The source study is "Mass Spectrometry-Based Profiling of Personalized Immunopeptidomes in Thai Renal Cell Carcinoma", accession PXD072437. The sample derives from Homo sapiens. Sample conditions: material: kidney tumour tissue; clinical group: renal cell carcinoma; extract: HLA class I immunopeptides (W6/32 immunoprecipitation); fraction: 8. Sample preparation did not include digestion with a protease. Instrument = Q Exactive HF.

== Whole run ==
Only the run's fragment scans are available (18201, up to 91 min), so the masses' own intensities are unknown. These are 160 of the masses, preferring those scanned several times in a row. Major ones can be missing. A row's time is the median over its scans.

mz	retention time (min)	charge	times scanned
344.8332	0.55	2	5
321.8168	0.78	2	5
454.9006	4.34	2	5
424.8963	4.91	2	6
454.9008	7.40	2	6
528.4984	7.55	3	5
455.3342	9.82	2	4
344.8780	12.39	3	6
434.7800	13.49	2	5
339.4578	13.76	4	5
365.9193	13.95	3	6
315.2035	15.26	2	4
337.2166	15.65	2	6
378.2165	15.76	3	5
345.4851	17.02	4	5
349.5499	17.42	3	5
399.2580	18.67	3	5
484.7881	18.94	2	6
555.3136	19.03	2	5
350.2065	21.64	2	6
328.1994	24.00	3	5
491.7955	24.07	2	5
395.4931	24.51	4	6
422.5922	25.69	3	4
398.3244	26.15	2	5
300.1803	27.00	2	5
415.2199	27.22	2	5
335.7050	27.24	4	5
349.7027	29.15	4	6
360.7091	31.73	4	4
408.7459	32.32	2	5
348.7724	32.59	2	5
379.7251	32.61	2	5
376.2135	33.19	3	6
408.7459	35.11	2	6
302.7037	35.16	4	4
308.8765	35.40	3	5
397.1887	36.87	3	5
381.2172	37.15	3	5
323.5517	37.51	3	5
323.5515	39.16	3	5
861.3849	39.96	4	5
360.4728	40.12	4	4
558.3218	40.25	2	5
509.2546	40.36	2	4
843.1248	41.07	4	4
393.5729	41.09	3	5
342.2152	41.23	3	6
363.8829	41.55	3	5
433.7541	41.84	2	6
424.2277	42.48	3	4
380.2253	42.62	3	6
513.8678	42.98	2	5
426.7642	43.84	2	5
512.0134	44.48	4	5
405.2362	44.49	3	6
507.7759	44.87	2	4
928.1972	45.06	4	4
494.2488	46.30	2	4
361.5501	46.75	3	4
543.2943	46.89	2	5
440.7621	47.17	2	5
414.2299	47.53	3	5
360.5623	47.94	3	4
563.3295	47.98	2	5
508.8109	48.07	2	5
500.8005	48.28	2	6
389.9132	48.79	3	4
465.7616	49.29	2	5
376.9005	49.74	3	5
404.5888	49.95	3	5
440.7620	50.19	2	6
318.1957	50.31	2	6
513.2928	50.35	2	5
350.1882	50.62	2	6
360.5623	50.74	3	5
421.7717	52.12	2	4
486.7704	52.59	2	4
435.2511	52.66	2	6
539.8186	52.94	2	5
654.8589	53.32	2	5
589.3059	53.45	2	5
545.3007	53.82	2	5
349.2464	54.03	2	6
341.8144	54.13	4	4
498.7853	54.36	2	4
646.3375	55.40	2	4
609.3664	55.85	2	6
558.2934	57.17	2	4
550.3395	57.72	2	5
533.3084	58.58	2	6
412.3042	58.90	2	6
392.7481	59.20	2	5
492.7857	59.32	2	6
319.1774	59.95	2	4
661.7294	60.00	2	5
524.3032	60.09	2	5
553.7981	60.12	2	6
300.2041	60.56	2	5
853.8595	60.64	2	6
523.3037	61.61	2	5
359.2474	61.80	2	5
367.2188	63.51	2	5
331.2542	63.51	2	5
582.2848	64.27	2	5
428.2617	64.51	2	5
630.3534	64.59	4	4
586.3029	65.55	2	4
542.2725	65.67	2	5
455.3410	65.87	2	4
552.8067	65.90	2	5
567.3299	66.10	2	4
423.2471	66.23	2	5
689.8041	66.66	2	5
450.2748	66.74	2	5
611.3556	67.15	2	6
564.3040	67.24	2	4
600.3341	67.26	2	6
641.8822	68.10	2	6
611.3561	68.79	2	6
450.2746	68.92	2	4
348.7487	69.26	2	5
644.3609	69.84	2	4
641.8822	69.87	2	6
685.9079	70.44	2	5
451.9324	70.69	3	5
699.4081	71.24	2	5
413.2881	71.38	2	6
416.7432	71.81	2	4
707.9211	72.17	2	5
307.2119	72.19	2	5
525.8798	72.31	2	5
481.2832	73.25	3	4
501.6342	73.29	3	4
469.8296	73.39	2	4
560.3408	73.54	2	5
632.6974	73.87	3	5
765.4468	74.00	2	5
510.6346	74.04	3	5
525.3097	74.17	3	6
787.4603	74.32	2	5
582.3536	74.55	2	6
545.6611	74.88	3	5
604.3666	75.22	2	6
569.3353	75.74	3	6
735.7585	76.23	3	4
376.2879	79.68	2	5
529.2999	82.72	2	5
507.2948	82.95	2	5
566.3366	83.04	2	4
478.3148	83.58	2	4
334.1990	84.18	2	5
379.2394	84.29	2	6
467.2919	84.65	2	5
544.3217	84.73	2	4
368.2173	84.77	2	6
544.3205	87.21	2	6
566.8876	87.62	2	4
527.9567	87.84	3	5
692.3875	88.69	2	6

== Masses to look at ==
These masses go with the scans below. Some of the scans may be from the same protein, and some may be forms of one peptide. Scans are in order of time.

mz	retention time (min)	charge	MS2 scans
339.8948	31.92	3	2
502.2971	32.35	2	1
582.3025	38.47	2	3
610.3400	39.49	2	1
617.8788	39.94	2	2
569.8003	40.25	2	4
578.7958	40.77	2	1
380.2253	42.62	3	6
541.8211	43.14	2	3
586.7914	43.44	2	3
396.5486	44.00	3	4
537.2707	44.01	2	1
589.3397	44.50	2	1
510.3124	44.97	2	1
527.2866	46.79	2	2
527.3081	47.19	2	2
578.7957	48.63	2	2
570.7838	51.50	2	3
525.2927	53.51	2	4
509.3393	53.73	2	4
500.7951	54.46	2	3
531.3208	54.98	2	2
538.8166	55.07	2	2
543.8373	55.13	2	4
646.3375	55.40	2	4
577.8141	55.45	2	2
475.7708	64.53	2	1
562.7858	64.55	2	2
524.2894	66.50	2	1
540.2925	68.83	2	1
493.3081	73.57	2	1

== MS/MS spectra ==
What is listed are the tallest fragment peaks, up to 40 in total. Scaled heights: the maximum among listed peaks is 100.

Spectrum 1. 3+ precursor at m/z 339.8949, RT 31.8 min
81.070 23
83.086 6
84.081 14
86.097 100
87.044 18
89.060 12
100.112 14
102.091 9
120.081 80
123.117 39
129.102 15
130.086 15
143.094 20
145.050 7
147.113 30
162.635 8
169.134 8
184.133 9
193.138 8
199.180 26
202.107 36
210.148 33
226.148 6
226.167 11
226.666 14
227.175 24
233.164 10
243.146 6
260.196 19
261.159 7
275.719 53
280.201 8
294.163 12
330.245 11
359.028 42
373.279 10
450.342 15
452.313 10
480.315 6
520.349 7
Peak identities: 84.081 (imm(K-NH3)), 86.097 (imm(L/I)), 120.081 (imm(F)), 129.102 (y1-H2O), 130.086 (y1-NH3), 147.113 (y1), 199.180 (a2), 227.175 (b2), 260.196 (y2), 373.279 (y3), 480.315 (b5-H2O), 520.349 (y4)
Possible sequences:
#1 IIGTIFIIK - 0.98

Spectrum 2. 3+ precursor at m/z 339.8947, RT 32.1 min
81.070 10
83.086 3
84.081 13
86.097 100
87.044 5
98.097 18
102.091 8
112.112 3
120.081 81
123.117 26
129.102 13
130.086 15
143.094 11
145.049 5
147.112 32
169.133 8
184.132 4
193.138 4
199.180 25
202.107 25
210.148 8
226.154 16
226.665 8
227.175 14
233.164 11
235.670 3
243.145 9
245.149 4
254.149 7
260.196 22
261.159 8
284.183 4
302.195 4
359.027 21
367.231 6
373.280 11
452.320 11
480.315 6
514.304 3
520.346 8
The same precursor as scan 1 and at about the same time. The peaks in common include scan 1's b2, y1, y2, y3 and y4.
Peak identities: 84.081 (imm(K-NH3)), 86.097 (imm(L/I)), 120.081 (imm(F)), 129.102 (y1-H2O), 130.086 (y1-NH3), 147.112 (y1), 199.180 (a2), 227.175 (b2), 233.164 (internal IF-CO), 260.196 (y2), 261.159 (internal IF), 367.231 (b4-H2O), 373.280 (y3), 480.315 (b5-H2O), 520.346 (y4)
Possible sequences:
#1 IIGTIFIIK - 0.99

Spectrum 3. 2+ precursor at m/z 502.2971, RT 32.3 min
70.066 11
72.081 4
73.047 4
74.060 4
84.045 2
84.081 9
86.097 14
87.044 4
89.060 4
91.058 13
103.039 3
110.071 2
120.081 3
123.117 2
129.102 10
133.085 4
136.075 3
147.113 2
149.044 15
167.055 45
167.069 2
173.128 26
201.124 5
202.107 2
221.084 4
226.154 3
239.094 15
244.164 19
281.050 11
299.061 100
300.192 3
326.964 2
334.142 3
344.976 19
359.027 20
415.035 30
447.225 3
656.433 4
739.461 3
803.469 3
Peak identities: 70.066 (imm(P)), 72.081 (imm(V)), 84.081 (imm(K-NH3)), 86.097 (imm(L/I)), 129.102 (y1-H2O), 147.113 (y1), 173.128 (a2), 201.124 (b2), 226.154 (y2-H2O), 244.164 (y2), 300.192 (internal SVL), 334.142 (internal M[Oxidation]SV), 447.225 (internal LM[Oxidation]SV), 656.433 (y6), 803.469 (y7)
Possible sequences:
#1 SLM[Oxidation]SVLIPK - 0.98

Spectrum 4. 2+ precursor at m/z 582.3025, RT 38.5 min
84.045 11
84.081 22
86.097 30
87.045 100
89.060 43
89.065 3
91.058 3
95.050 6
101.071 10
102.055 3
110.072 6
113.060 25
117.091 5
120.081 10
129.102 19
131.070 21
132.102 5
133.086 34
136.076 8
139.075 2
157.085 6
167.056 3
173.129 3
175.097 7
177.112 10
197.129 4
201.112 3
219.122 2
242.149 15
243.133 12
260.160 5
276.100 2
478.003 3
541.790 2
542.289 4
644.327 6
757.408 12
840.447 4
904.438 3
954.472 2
Peak identities: 84.045 (imm(E-H2O)), 84.081 (imm(K-NH3)), 86.097 (imm(L/I)), 101.071 (imm(Q)), 102.055 (imm(E)), 132.102 (y1), 242.149 (y2-H2O), 243.133 (y2-NH3), 260.160 (y2), 644.327 (b6), 757.408 (b7), 840.447 (b8-CH4SO), 904.438 (b8)
Possible sequences:
#1 KSLEADLM[Oxidation]QL - 0.90

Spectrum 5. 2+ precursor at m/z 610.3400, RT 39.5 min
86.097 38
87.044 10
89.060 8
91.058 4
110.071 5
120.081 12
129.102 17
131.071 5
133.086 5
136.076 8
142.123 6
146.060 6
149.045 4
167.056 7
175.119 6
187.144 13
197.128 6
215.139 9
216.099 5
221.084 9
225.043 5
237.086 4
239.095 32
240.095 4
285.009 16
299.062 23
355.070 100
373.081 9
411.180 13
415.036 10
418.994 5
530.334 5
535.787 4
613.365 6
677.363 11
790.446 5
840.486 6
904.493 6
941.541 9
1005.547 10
Peak identities: 86.097 (imm(L/I)), 175.119 (y1), 187.144 (a2), 197.128 (b2-H2O), 215.139 (b2), 530.334 (y4), 613.365 (y5-CH4SO), 677.363 (y5), 790.446 (y6), 904.493 (y7), 941.541 (y8-CH4SO), 1005.547 (y8)
Possible sequences:
#1 LTTNIM[Oxidation]EILR - 0.99

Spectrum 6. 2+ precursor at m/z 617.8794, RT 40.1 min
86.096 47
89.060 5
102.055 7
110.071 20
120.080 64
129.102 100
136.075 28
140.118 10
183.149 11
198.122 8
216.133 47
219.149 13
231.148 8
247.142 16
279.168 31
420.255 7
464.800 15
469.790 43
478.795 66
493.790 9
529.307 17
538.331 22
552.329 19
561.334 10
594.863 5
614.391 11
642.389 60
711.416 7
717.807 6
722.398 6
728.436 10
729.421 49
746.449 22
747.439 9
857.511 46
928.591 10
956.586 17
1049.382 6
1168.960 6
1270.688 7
Peak identities: 86.096 (imm(L/I)), 120.080 (imm(F)), 198.122 (internal SK-H2O), 216.133 (internal SK), 219.149 (internal VF-CO), 247.142 (internal VF), 279.168 (y2), 420.255 (b8-H2O^2+), 469.790 (b9-H2O^2+), 478.795 (b9^2+), 529.307 (b5), 552.329 (b10^2+), 614.391 (a6), 642.389 (b6), 711.416 (b7-H2O), 729.421 (b7), 857.511 (b8), 928.591 (a9), 956.586 (b9)
Possible sequences:
#1 RASTLLSKVFL - 0.99

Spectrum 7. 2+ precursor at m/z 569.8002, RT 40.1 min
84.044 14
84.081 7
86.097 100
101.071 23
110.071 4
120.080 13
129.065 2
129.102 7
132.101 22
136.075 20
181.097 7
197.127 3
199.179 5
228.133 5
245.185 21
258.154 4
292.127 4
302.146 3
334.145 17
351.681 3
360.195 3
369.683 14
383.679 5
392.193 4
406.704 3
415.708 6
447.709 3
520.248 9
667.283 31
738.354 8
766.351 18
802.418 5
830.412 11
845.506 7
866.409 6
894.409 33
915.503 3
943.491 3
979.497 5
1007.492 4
Peak identities: 84.044 (imm(Q-NH3)), 86.097 (imm(L/I)), 101.071 (imm(Q)), 120.080 (imm(F)), 132.101 (y1), 228.133 (internal VQ), 245.185 (y2), 258.154 (b2), 334.145 (b5^2+), 383.679 (b6^2+), 447.709 (b7^2+), 520.248 (b4), 667.283 (b5), 738.354 (a6), 766.351 (b6), 830.412 (b7-CH4SO), 866.409 (a7), 894.409 (b7), 943.491 (b8-CH4SO), 979.497 (a8), 1007.492 (b8)
Possible sequences:
#1 TRFDM[Oxidation]VQLI - 0.99

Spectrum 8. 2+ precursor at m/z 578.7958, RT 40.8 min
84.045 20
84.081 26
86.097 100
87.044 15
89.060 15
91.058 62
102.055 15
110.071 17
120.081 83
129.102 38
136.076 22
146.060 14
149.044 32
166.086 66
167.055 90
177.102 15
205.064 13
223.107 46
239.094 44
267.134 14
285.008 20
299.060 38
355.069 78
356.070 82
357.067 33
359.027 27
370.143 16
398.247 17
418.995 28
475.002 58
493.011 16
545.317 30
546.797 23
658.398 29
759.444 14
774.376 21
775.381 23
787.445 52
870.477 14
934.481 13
Peak identities: 84.045 (imm(E-H2O)), 86.097 (imm(L/I)), 102.055 (imm(E)), 120.081 (imm(F)), 166.086 (y1), 223.107 (y2), 370.143 (y3), 398.247 (b3), 545.317 (b4), 546.797 (prec-CH4SO^2+), 658.398 (b5), 759.444 (a6), 787.445 (b6), 870.477 (b7-CH4SO), 934.481 (b7)
Possible sequences:
#1 RQIFLEM[Oxidation]GF - 0.99

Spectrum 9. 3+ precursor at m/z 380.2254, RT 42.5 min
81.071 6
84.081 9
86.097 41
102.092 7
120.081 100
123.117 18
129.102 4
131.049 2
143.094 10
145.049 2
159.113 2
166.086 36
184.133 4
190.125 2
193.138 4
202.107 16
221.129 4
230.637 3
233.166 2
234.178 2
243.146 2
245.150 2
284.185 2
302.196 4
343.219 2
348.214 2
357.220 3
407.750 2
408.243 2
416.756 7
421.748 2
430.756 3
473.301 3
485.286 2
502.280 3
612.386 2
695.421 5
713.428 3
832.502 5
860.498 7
Peak identities: 84.081 (imm(K-NH3)), 86.097 (imm(L/I)), 120.081 (imm(F)), 166.086 (y1), 348.214 (b6-H2O^2+), 357.220 (b6^2+), 421.748 (b7-H2O^2+), 430.756 (b7^2+), 612.386 (b5), 695.421 (b6-H2O), 713.428 (b6), 832.502 (a7), 860.498 (b7)
Possible sequences:
#1 KIRDVTFLF - 0.80
#2 something unlisted - 0.20

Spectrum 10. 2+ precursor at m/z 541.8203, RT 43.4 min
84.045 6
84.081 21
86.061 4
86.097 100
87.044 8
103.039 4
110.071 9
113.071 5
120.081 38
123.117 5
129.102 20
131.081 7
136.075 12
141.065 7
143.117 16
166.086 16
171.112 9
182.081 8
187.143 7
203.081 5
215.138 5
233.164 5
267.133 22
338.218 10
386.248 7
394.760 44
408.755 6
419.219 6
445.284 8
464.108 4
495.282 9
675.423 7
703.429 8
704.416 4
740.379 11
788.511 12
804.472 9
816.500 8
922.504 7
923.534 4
Peak identities: 84.081 (imm(K-NH3)), 86.097 (imm(L/I)), 120.081 (imm(F)), 143.117 (internal IG-CO), 166.086 (y1), 171.112 (internal IG), 187.143 (internal IT-CO), 215.138 (internal IT), 267.133 (y2), 386.248 (b3), 408.755 (b7^2+), 675.423 (a6), 703.429 (b6), 788.511 (a7), 816.500 (b7)
Possible sequences:
#1 RTKIGFITF - 0.95

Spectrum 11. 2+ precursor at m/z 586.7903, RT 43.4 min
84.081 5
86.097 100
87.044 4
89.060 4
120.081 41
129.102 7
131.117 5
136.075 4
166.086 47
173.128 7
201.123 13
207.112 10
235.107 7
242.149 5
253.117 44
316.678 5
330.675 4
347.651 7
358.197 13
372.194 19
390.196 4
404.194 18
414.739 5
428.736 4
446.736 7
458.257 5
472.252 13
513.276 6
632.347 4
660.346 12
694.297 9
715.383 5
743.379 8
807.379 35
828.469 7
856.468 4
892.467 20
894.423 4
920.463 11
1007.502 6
Peak identities: 86.097 (imm(L/I)), 120.081 (imm(F)), 166.086 (y1), 173.128 (internal LS-CO), 201.123 (internal LS), 235.107 (y2-H2O), 242.149 (b2), 253.117 (y2), 330.675 (b5^2+), 404.194 (b6^2+), 513.276 (b4), 632.347 (a5), 660.346 (b5), 743.379 (b6-CH4SO), 807.379 (b6), 856.468 (b7-CH4SO), 892.467 (a7), 920.463 (b7), 1007.502 (b8)
Possible sequences:
#1 IQRDFM[Oxidation]LSF - 0.99

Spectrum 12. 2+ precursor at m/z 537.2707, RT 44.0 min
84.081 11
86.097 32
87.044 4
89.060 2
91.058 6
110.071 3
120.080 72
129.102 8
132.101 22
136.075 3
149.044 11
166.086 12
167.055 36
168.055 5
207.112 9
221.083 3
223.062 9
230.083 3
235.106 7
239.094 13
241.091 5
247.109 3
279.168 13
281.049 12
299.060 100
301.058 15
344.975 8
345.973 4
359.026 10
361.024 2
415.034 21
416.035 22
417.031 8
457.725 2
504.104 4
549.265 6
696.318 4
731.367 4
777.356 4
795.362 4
Peak identities: 84.081 (imm(K-NH3)), 86.097 (imm(L/I)), 120.080 (imm(F)), 132.101 (y1), 247.109 (b2), 279.168 (y2), 731.367 (b7-CH4SO), 777.356 (b7-H2O), 795.362 (b7)
Possible sequences:
#1 VM[Oxidation]KDFASFL - 0.90

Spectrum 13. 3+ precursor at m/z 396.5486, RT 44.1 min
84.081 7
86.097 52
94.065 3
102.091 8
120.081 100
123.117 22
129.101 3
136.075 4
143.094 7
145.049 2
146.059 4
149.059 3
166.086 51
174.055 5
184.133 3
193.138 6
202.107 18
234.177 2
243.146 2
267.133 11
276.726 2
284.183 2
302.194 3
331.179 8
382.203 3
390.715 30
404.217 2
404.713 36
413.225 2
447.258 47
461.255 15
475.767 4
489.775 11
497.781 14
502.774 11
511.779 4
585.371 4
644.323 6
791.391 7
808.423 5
Peak identities: 86.097 (imm(L/I)), 120.081 (imm(F)), 166.086 (y1), 267.133 (y2), 331.179 (b6^2+), 404.713 (b7^2+), 461.255 (b8^2+), 502.774 (b9-H2O^2+), 511.779 (b9^2+), 644.323 (b6-NH3), 791.391 (b7-NH3), 808.423 (b7)
Possible sequences:
#1 RSRGFGFITF - 0.90

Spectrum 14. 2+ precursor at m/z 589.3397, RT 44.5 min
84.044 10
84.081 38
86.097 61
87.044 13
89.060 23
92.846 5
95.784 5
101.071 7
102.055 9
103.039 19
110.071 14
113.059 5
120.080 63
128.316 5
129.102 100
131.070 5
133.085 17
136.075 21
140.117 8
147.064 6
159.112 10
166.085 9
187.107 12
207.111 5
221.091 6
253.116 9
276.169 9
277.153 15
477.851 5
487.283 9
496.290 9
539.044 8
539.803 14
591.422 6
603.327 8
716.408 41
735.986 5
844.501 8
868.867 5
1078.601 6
Peak identities: 84.044 (imm(E-H2O)), 84.081 (imm(K-NH3)), 86.097 (imm(L/I)), 102.055 (imm(E)), 120.080 (imm(F)), 159.112 (a2), 187.107 (b2), 487.283 (y7-H2O^2+), 496.290 (y7^2+), 539.803 (y8^2+), 603.327 (y4), 716.408 (y5), 844.501 (y6), 1078.601 (y8)
Possible sequences:
#1 VSFKLLERW - 0.99

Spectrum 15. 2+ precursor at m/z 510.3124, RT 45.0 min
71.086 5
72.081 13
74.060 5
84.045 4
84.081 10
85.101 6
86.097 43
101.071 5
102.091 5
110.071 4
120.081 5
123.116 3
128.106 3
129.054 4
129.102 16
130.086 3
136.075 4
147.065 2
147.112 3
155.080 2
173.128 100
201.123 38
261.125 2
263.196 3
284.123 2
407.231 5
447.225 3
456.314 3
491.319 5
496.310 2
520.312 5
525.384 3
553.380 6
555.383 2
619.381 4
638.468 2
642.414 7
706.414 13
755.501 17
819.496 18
Peak identities: 72.081 (imm(V)), 74.060 (a1), 84.081 (imm(K-NH3)), 86.097 (imm(L/I)), 129.102 (y1-H2O), 130.086 (y1-NH3), 147.112 (y1), 173.128 (a2), 201.123 (b2), 261.125 (internal LM[Oxidation]), 407.231 (y3), 447.225 (internal SVLM[Oxidation]), 456.314 (y4-CH4SO), 520.312 (y4), 555.383 (y5-CH4SO), 619.381 (y5), 642.414 (y6-CH4SO), 706.414 (y6), 755.501 (y7-CH4SO), 819.496 (y7)
Possible sequences:
#1 TVLSVLM[Oxidation]LK - 0.99

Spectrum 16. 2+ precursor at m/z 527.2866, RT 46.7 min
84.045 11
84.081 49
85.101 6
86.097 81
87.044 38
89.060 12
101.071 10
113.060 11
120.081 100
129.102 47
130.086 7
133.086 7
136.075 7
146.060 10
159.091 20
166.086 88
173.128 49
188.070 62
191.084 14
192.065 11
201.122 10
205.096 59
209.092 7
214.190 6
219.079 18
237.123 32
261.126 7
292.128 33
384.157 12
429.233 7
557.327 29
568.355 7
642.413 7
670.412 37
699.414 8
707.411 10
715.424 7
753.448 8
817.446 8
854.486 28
Peak identities: 84.081 (imm(K-NH3)), 86.097 (imm(L/I)), 120.081 (imm(F)), 166.086 (y1), 191.084 (internal M[Oxidation]A-CO), 214.190 (a2), 219.079 (internal M[Oxidation]A), 237.123 (y2), 261.126 (internal IM[Oxidation]), 384.157 (y3), 429.233 (internal ITDV), 557.327 (b5), 642.413 (a6), 670.412 (b6), 753.448 (b7-CH4SO), 817.446 (b7)
Possible sequences:
#1 KITDVIM[Oxidation]AF - 0.99

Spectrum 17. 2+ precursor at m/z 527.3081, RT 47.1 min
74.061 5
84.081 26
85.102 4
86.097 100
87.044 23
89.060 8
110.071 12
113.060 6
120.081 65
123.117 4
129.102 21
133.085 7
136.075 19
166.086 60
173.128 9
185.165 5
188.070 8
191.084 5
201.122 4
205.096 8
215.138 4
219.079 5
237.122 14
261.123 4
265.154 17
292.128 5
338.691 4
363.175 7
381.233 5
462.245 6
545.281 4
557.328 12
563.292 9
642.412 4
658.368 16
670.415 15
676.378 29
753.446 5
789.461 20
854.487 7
Peak identities: 74.061 (imm(T)), 86.097 (imm(L/I)), 110.071 (imm(H)), 120.081 (imm(F)), 166.086 (y1), 173.128 (internal VT-CO), 201.122 (internal VT), 215.138 (internal TL), 265.154 (y2), 338.691 (b6^2+), 363.175 (b3), 462.245 (b4), 545.281 (b5-H2O), 563.292 (b5), 658.368 (b6-H2O), 676.378 (b6), 789.461 (b7)
Possible sequences:
#1 PQHVTLIVF - 0.99

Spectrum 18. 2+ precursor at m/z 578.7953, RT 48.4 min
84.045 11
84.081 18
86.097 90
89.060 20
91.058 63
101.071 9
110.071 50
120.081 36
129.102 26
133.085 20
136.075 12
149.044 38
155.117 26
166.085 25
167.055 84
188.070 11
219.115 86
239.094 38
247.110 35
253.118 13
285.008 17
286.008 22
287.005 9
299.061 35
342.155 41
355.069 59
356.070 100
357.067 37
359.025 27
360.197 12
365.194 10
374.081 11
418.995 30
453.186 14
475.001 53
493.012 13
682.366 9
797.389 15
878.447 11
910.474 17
Peak identities: 84.045 (imm(Q-NH3)), 86.097 (imm(L/I)), 101.071 (imm(Q)), 110.071 (imm(H)), 219.115 (a2), 247.110 (b2), 342.155 (y2), 360.197 (b3), 365.194 (internal VQH), 453.186 (y3-NH3), 682.366 (y5), 797.389 (y6), 910.474 (y7)
Possible sequences:
#1 M[Oxidation]VLDIVQHW - 0.99

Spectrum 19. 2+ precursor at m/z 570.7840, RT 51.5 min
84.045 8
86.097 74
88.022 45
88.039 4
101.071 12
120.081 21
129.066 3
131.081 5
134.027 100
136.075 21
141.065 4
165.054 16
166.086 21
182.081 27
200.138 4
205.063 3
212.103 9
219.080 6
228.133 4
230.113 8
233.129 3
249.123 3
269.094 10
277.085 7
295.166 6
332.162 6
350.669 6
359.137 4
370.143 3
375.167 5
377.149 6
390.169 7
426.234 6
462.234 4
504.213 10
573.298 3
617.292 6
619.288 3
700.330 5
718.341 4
Peak identities: 84.045 (imm(E-H2O)), 86.097 (imm(L/I)), 101.071 (imm(Q)), 136.075 (imm(Y)), 182.081 (y1), 200.138 (a2), 228.133 (b2), 295.166 (y2), 375.167 (b3), 390.169 (internal LM[Oxidation]E), 504.213 (b4), 617.292 (b5), 700.330 (b6-H2O), 718.341 (b6)
Possible sequences:
#1 NLM[Oxidation]ELTQIY - 0.99

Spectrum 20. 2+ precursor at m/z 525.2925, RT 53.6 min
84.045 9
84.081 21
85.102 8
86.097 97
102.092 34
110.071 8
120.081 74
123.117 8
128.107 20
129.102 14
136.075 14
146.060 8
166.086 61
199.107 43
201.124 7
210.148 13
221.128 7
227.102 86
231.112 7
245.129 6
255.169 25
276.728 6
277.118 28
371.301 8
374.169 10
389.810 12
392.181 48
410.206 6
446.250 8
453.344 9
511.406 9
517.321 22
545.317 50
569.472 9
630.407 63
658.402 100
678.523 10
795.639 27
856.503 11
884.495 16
Peak identities: 84.045 (imm(E-H2O)), 86.097 (imm(L/I)), 120.081 (imm(F)), 166.086 (y1), 199.107 (internal PE-CO), 227.102 (internal PE), 277.118 (y2-H2O), 374.169 (y3-H2O), 392.181 (y3), 446.250 (b4), 517.321 (a5), 545.317 (b5), 630.407 (a6), 658.402 (b6), 856.503 (a8), 884.495 (b8)
Possible sequences:
#1 RAAFVLPEF - 0.95

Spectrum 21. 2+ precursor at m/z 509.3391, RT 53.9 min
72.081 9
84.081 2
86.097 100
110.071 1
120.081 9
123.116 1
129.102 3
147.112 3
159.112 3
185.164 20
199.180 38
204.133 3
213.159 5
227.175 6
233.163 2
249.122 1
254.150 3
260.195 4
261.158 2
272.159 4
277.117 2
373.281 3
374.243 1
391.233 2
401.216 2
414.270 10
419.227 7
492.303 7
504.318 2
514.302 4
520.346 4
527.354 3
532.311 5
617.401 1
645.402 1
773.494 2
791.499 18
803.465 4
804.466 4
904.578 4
The same neutral mass as scan 1, at another charge, but 22 min later. The peaks in common include that scan's b2, y1, y2, y3 and y4.
Peak identities: 84.081 (imm(K-NH3)), 86.097 (imm(L/I)), 120.081 (imm(F)), 129.102 (y1-H2O), 147.112 (y1), 199.180 (a2), 227.175 (b2), 233.163 (internal IF-CO), 254.150 (internal IGT-H2O), 260.195 (y2), 261.158 (internal IF), 272.159 (internal IGT), 373.281 (y3), 374.243 (internal IFI), 419.227 (internal GTIF), 520.346 (y4), 617.401 (a6), 645.402 (b6), 773.494 (y7-H2O), 791.499 (y7), 904.578 (y8)
Possible sequences:
#1 IIGTIFIIK - 0.99

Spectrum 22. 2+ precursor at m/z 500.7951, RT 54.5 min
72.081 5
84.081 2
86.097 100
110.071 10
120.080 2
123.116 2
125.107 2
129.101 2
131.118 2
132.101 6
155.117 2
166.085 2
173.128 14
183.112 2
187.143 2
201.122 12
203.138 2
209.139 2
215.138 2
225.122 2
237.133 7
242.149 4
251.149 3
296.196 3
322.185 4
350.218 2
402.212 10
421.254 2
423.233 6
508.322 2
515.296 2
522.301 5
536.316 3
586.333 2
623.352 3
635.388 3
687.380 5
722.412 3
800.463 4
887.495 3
Peak identities: 72.081 (imm(V)), 86.097 (imm(L/I)), 110.071 (imm(H)), 120.080 (imm(F)), 166.085 (y1), 173.128 (a2), 183.112 (b2-H2O), 187.143 (internal LT-CO), 201.122 (b2), 209.139 (internal HV-CO), 215.138 (internal LT), 237.133 (internal HV), 251.149 (internal IH), 296.196 (b3-H2O), 322.185 (internal AIH), 350.218 (internal IHV), 402.212 (y3), 421.254 (internal AIHV), 423.233 (internal TAIH), 515.296 (y4), 586.333 (y5), 687.380 (y6), 800.463 (y7), 887.495 (y8)
Possible sequences:
#1 LSLTAIHVF - 0.99

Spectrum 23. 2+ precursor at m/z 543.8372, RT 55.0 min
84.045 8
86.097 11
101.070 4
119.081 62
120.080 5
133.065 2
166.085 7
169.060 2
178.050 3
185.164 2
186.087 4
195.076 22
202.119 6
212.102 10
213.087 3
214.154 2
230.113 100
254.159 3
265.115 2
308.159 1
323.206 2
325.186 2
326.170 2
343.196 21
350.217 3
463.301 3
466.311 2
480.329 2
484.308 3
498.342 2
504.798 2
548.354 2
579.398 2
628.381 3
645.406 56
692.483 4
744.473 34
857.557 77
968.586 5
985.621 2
Peak identities: 84.045 (imm(Q-NH3)), 86.097 (imm(L/I)), 101.070 (imm(Q)), 120.080 (imm(F)), 166.085 (y1), 202.119 (a2), 212.102 (b2-H2O), 213.087 (b2-NH3), 230.113 (b2), 254.159 (internal PR), 323.206 (y5^2+), 325.186 (b3-H2O), 326.170 (b3-NH3), 343.196 (b3), 466.311 (internal IVPR), 480.329 (internal PRLL), 548.354 (y4), 628.381 (y5-NH3), 645.406 (y5), 744.473 (y6), 857.557 (y7), 968.586 (y8-NH3), 985.621 (y8)
Possible sequences:
#1 TQIVPRLLF - 0.99

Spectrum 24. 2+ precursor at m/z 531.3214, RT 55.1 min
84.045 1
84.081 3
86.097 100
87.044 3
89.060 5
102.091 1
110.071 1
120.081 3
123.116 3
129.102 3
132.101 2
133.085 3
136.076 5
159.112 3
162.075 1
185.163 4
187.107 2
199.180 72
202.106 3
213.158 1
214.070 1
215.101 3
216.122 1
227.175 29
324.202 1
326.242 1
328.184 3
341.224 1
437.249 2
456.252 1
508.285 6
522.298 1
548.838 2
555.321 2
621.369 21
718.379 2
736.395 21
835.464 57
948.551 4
Peak identities: 86.097 (imm(L/I)), 136.076 (imm(Y)), 185.163 (internal IV-CO), 187.107 (internal VD-CO), 199.180 (a2), 213.158 (internal IV), 215.101 (internal VD), 227.175 (b2), 326.242 (b3), 328.184 (internal IVD), 437.249 (y3), 456.252 (internal DLAR), 508.285 (y4), 621.369 (y5), 718.379 (y6-H2O), 736.395 (y6), 835.464 (y7), 948.551 (y8)
Possible sequences:
#1 IIVDLARYV - 0.99

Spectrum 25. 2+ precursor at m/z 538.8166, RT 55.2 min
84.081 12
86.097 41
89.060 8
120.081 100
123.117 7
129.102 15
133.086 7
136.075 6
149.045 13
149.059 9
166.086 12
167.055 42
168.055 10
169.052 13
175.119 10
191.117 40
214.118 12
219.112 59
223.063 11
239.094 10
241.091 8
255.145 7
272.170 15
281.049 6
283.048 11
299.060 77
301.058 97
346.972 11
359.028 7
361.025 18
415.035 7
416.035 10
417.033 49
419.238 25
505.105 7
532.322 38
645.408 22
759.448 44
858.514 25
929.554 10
Peak identities: 86.097 (imm(L/I)), 120.081 (imm(F)), 175.119 (y1), 191.117 (a2), 214.118 (internal VN), 219.112 (b2), 255.145 (y2-NH3), 272.170 (y2), 419.238 (y3), 532.322 (y4), 645.408 (y5), 759.448 (y6), 858.514 (y7), 929.554 (y8)
Possible sequences:
#1 FAVNLIFPR - 0.99

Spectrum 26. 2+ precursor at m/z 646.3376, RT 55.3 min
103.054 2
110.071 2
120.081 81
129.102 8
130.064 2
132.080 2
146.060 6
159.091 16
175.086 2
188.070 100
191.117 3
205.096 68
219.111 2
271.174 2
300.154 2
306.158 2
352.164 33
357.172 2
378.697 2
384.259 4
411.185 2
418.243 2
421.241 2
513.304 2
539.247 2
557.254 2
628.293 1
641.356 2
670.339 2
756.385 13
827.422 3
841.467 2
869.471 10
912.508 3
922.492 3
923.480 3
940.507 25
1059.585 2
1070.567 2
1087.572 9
Peak identities: 120.081 (imm(F)), 159.091 (imm(W)), 191.117 (internal AF-CO), 205.096 (y1), 219.111 (internal AF), 271.174 (b3), 300.154 (internal DLA), 352.164 (y2), 378.697 (b7^2+), 384.259 (b4), 513.304 (b5), 641.356 (b6), 756.385 (b7), 869.471 (b8), 912.508 (a9), 922.492 (b9-H2O), 923.480 (b9-NH3), 940.507 (b9), 1059.585 (a10), 1087.572 (b10)
Possible sequences:
#1 KAALEQDLAFW - 0.99

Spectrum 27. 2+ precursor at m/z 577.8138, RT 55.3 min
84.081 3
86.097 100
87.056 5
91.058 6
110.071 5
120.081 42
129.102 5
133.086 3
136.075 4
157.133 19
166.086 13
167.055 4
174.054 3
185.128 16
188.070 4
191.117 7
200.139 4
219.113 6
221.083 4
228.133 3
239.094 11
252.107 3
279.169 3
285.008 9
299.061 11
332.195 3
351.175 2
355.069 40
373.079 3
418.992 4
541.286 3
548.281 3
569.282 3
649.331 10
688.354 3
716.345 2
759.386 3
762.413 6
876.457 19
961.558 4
Peak identities: 86.097 (imm(L/I)), 87.056 (imm(N)), 120.081 (imm(F)), 136.075 (imm(Y)), 166.086 (y1), 200.139 (internal IN-CO), 228.133 (internal IN), 279.169 (y2), 548.281 (b4), 649.331 (b5), 762.413 (b6), 876.457 (b7)
Possible sequences:
#1 YRIDTINLF - 0.98

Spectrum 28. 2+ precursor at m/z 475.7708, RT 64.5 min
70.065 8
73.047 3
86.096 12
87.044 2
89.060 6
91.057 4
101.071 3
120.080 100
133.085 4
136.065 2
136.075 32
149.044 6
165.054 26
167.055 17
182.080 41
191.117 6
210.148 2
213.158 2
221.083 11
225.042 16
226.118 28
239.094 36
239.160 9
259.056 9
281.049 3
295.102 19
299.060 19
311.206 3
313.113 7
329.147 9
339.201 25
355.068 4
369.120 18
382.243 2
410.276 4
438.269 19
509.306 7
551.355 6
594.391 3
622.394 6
Peak identities: 70.065 (imm(P)), 86.096 (imm(L/I)), 101.071 (imm(Q)), 120.080 (imm(F)), 136.075 (imm(Y)), 182.080 (y1), 213.158 (internal IV), 226.118 (b2), 311.206 (a3), 329.147 (y2), 339.201 (b3), 410.276 (a4), 438.269 (b4), 551.355 (b5), 594.391 (a6), 622.394 (b6)
Possible sequences:
#1 PQIVIAFY - 0.95

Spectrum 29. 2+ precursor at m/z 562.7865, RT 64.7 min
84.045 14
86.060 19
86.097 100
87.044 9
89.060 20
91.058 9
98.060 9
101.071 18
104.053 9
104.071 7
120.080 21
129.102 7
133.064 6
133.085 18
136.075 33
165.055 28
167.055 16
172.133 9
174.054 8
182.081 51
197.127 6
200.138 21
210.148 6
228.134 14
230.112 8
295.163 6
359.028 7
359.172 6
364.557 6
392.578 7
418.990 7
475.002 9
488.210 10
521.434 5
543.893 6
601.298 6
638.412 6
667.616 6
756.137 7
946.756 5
Compared with scan 19, this peptide measures about 15.99 Da lighter. Shared peaks include scan 19's b2, y1 and y2. Shifted by that mass: scan 19's b3 to 359.172, b4 to 488.210, b5 to 601.298.
Peak identities: 84.045 (imm(E-H2O)), 86.097 (imm(L/I)), 101.071 (imm(Q)), 104.053 (imm(M)), 136.075 (imm(Y)), 182.081 (y1), 200.138 (a2), 228.134 (b2), 230.112 (internal TQ), 295.163 (y2), 359.172 (b3), 488.210 (b4), 601.298 (b5)
Possible sequences:
#1 NLMELTQIY - 0.99

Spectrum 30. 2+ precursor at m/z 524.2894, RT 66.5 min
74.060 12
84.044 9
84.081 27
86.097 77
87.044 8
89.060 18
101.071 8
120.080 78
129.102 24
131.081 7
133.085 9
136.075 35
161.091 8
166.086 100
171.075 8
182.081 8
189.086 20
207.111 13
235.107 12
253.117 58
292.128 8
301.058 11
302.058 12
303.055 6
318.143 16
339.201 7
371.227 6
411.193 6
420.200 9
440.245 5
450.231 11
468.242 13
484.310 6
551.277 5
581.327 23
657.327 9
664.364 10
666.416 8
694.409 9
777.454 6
Peak identities: 74.060 (imm(T)), 84.044 (a1), 84.081 (imm(K-NH3)), 86.097 (imm(L/I)), 101.071 (imm(Q)), 120.080 (imm(F)), 161.091 (internal TS-CO), 166.086 (y1), 171.075 (internal TS-H2O), 189.086 (internal TS), 235.107 (y2-H2O), 253.117 (y2), 339.201 (b3), 371.227 (internal KEL), 440.245 (a4), 450.231 (b4-H2O), 468.242 (b4), 484.310 (internal KELL), 581.327 (b5), 666.416 (a6), 694.409 (b6), 777.454 (b7-H2O)
Possible sequences:
#1 [Gln->pyro-Glu]-QVKELLTSF - 0.99

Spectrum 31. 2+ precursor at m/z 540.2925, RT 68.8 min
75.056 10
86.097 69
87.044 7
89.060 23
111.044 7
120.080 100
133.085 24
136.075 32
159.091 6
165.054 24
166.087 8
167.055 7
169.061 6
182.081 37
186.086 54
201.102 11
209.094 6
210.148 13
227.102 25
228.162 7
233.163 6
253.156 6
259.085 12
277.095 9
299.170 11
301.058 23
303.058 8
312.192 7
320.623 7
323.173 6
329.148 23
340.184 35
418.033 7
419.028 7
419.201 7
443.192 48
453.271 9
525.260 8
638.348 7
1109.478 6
Peak identities: 86.097 (imm(L/I)), 120.080 (imm(F)), 136.075 (imm(Y)), 169.061 (b2-NH3), 182.081 (y1), 186.086 (b2), 227.102 (internal PE), 299.170 (b3), 329.148 (y2), 340.184 (internal IPE), 453.271 (internal IPEI), 525.260 (b5), 638.348 (b6)
Possible sequences:
#1 GQIPEIIFY - 0.50
#2 GQIPELIFY - 0.50

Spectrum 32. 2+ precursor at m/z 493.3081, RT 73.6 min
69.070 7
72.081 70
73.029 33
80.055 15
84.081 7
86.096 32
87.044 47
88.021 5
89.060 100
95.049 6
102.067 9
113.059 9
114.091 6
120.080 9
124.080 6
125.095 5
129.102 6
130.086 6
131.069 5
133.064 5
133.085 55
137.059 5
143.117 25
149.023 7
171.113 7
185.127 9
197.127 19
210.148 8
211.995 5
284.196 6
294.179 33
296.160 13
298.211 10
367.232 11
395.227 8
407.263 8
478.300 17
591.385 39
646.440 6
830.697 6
Peak identities: 72.081 (imm(V)), 84.081 (imm(K-NH3)), 86.096 (imm(L/I)), 120.080 (imm(F)), 129.102 (y1-H2O), 130.086 (y1-NH3), 197.127 (a2), 284.196 (internal IAV), 294.179 (y2), 296.160 (b3), 298.211 (internal IAI), 367.232 (a4), 395.227 (b4), 407.263 (y3), 478.300 (y4), 591.385 (y5)
Possible sequences:
#1 [Gln->pyro-Glu]-QIAVIAIFK - 0.99

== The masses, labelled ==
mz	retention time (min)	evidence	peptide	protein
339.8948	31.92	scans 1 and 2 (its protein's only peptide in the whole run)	IIGTIFIIK	HLA-DRA (rests on one peptide)
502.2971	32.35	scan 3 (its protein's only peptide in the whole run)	SLM[Oxidation]SVLIPK	ORMDL3 (rests on one peptide)
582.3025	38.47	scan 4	KSLEADLM[Oxidation]QL	MYH11
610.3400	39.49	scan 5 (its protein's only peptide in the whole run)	LTTNIM[Oxidation]EILR	FGA (rests on one peptide)
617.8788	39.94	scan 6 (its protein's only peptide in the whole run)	RASTLLSKVFL	GBF1 (rests on one peptide)
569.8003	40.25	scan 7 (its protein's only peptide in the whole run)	TRFDM[Oxidation]VQLI	ARAF (rests on one peptide)
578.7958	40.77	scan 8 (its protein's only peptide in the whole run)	RQIFLEM[Oxidation]GF	FARSA (rests on one peptide)
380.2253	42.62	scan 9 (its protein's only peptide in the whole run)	KIRDVTFLF (uncertain)	UBR4, if the peptide is right (rests on one peptide)
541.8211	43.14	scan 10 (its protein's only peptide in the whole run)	RTKIGFITF	SEC24A (rests on one peptide)
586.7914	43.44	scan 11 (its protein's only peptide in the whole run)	IQRDFM[Oxidation]LSF	SMARCD3 (rests on one peptide)
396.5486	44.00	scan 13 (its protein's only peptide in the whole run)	RSRGFGFITF	RBM3 (rests on one peptide)
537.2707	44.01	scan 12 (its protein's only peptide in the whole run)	VM[Oxidation]KDFASFL	DDX60L (rests on one peptide)
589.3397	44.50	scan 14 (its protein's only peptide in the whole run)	VSFKLLERW	ARHGEF17 (rests on one peptide)
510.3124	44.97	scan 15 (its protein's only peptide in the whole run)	TVLSVLM[Oxidation]LK	GFRA2 (rests on one peptide)
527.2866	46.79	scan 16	KITDVIM[Oxidation]AF	MYH11
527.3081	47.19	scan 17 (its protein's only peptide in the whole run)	PQHVTLIVF	BLTP1 (rests on one peptide)
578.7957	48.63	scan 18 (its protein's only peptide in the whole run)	M[Oxidation]VLDIVQHW	SLC41A1 (or a close relative) (rests on one peptide)
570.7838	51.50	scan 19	NLM[Oxidation]ELTQIY	APOL3
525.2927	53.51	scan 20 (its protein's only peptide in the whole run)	RAAFVLPEF	SRM (rests on one peptide)
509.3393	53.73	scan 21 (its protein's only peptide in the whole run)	IIGTIFIIK	HLA-DRA (rests on one peptide)
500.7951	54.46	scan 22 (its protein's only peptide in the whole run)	LSLTAIHVF	PPP1R3C (rests on one peptide)
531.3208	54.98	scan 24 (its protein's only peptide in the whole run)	IIVDLARYV	FNBP1 (rests on one peptide)
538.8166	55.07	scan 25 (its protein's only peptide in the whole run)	FAVNLIFPR	GPNMB (rests on one peptide)
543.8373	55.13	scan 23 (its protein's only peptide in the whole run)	TQIVPRLLF	OLFML2B (rests on one peptide)
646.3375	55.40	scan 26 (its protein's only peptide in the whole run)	KAALEQDLAFW	HMOX1 (rests on one peptide)
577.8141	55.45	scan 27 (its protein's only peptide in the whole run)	YRIDTINLF	CP (rests on one peptide)
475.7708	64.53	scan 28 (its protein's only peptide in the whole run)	PQIVIAFY	CBX3 (or a close relative) (rests on one peptide)
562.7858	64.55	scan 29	NLMELTQIY	APOL3
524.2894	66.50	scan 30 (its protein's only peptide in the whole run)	[Gln->pyro-Glu]-QVKELLTSF	U2AF2 (rests on one peptide)
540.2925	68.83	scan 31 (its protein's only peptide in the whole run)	GQIPEIIFY (I or L uncertain)	BTBD1 (or a close relative) (rests on one peptide)
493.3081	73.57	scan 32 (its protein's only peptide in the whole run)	[Gln->pyro-Glu]-QIAVIAIFK	PIGU (rests on one peptide)

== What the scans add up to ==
- Scans 4 and 16: 2 peptides of Myosin-11 (MYH11, P35749). These scans cover residues 785-793 and 1683-1692 of its 1972 residues.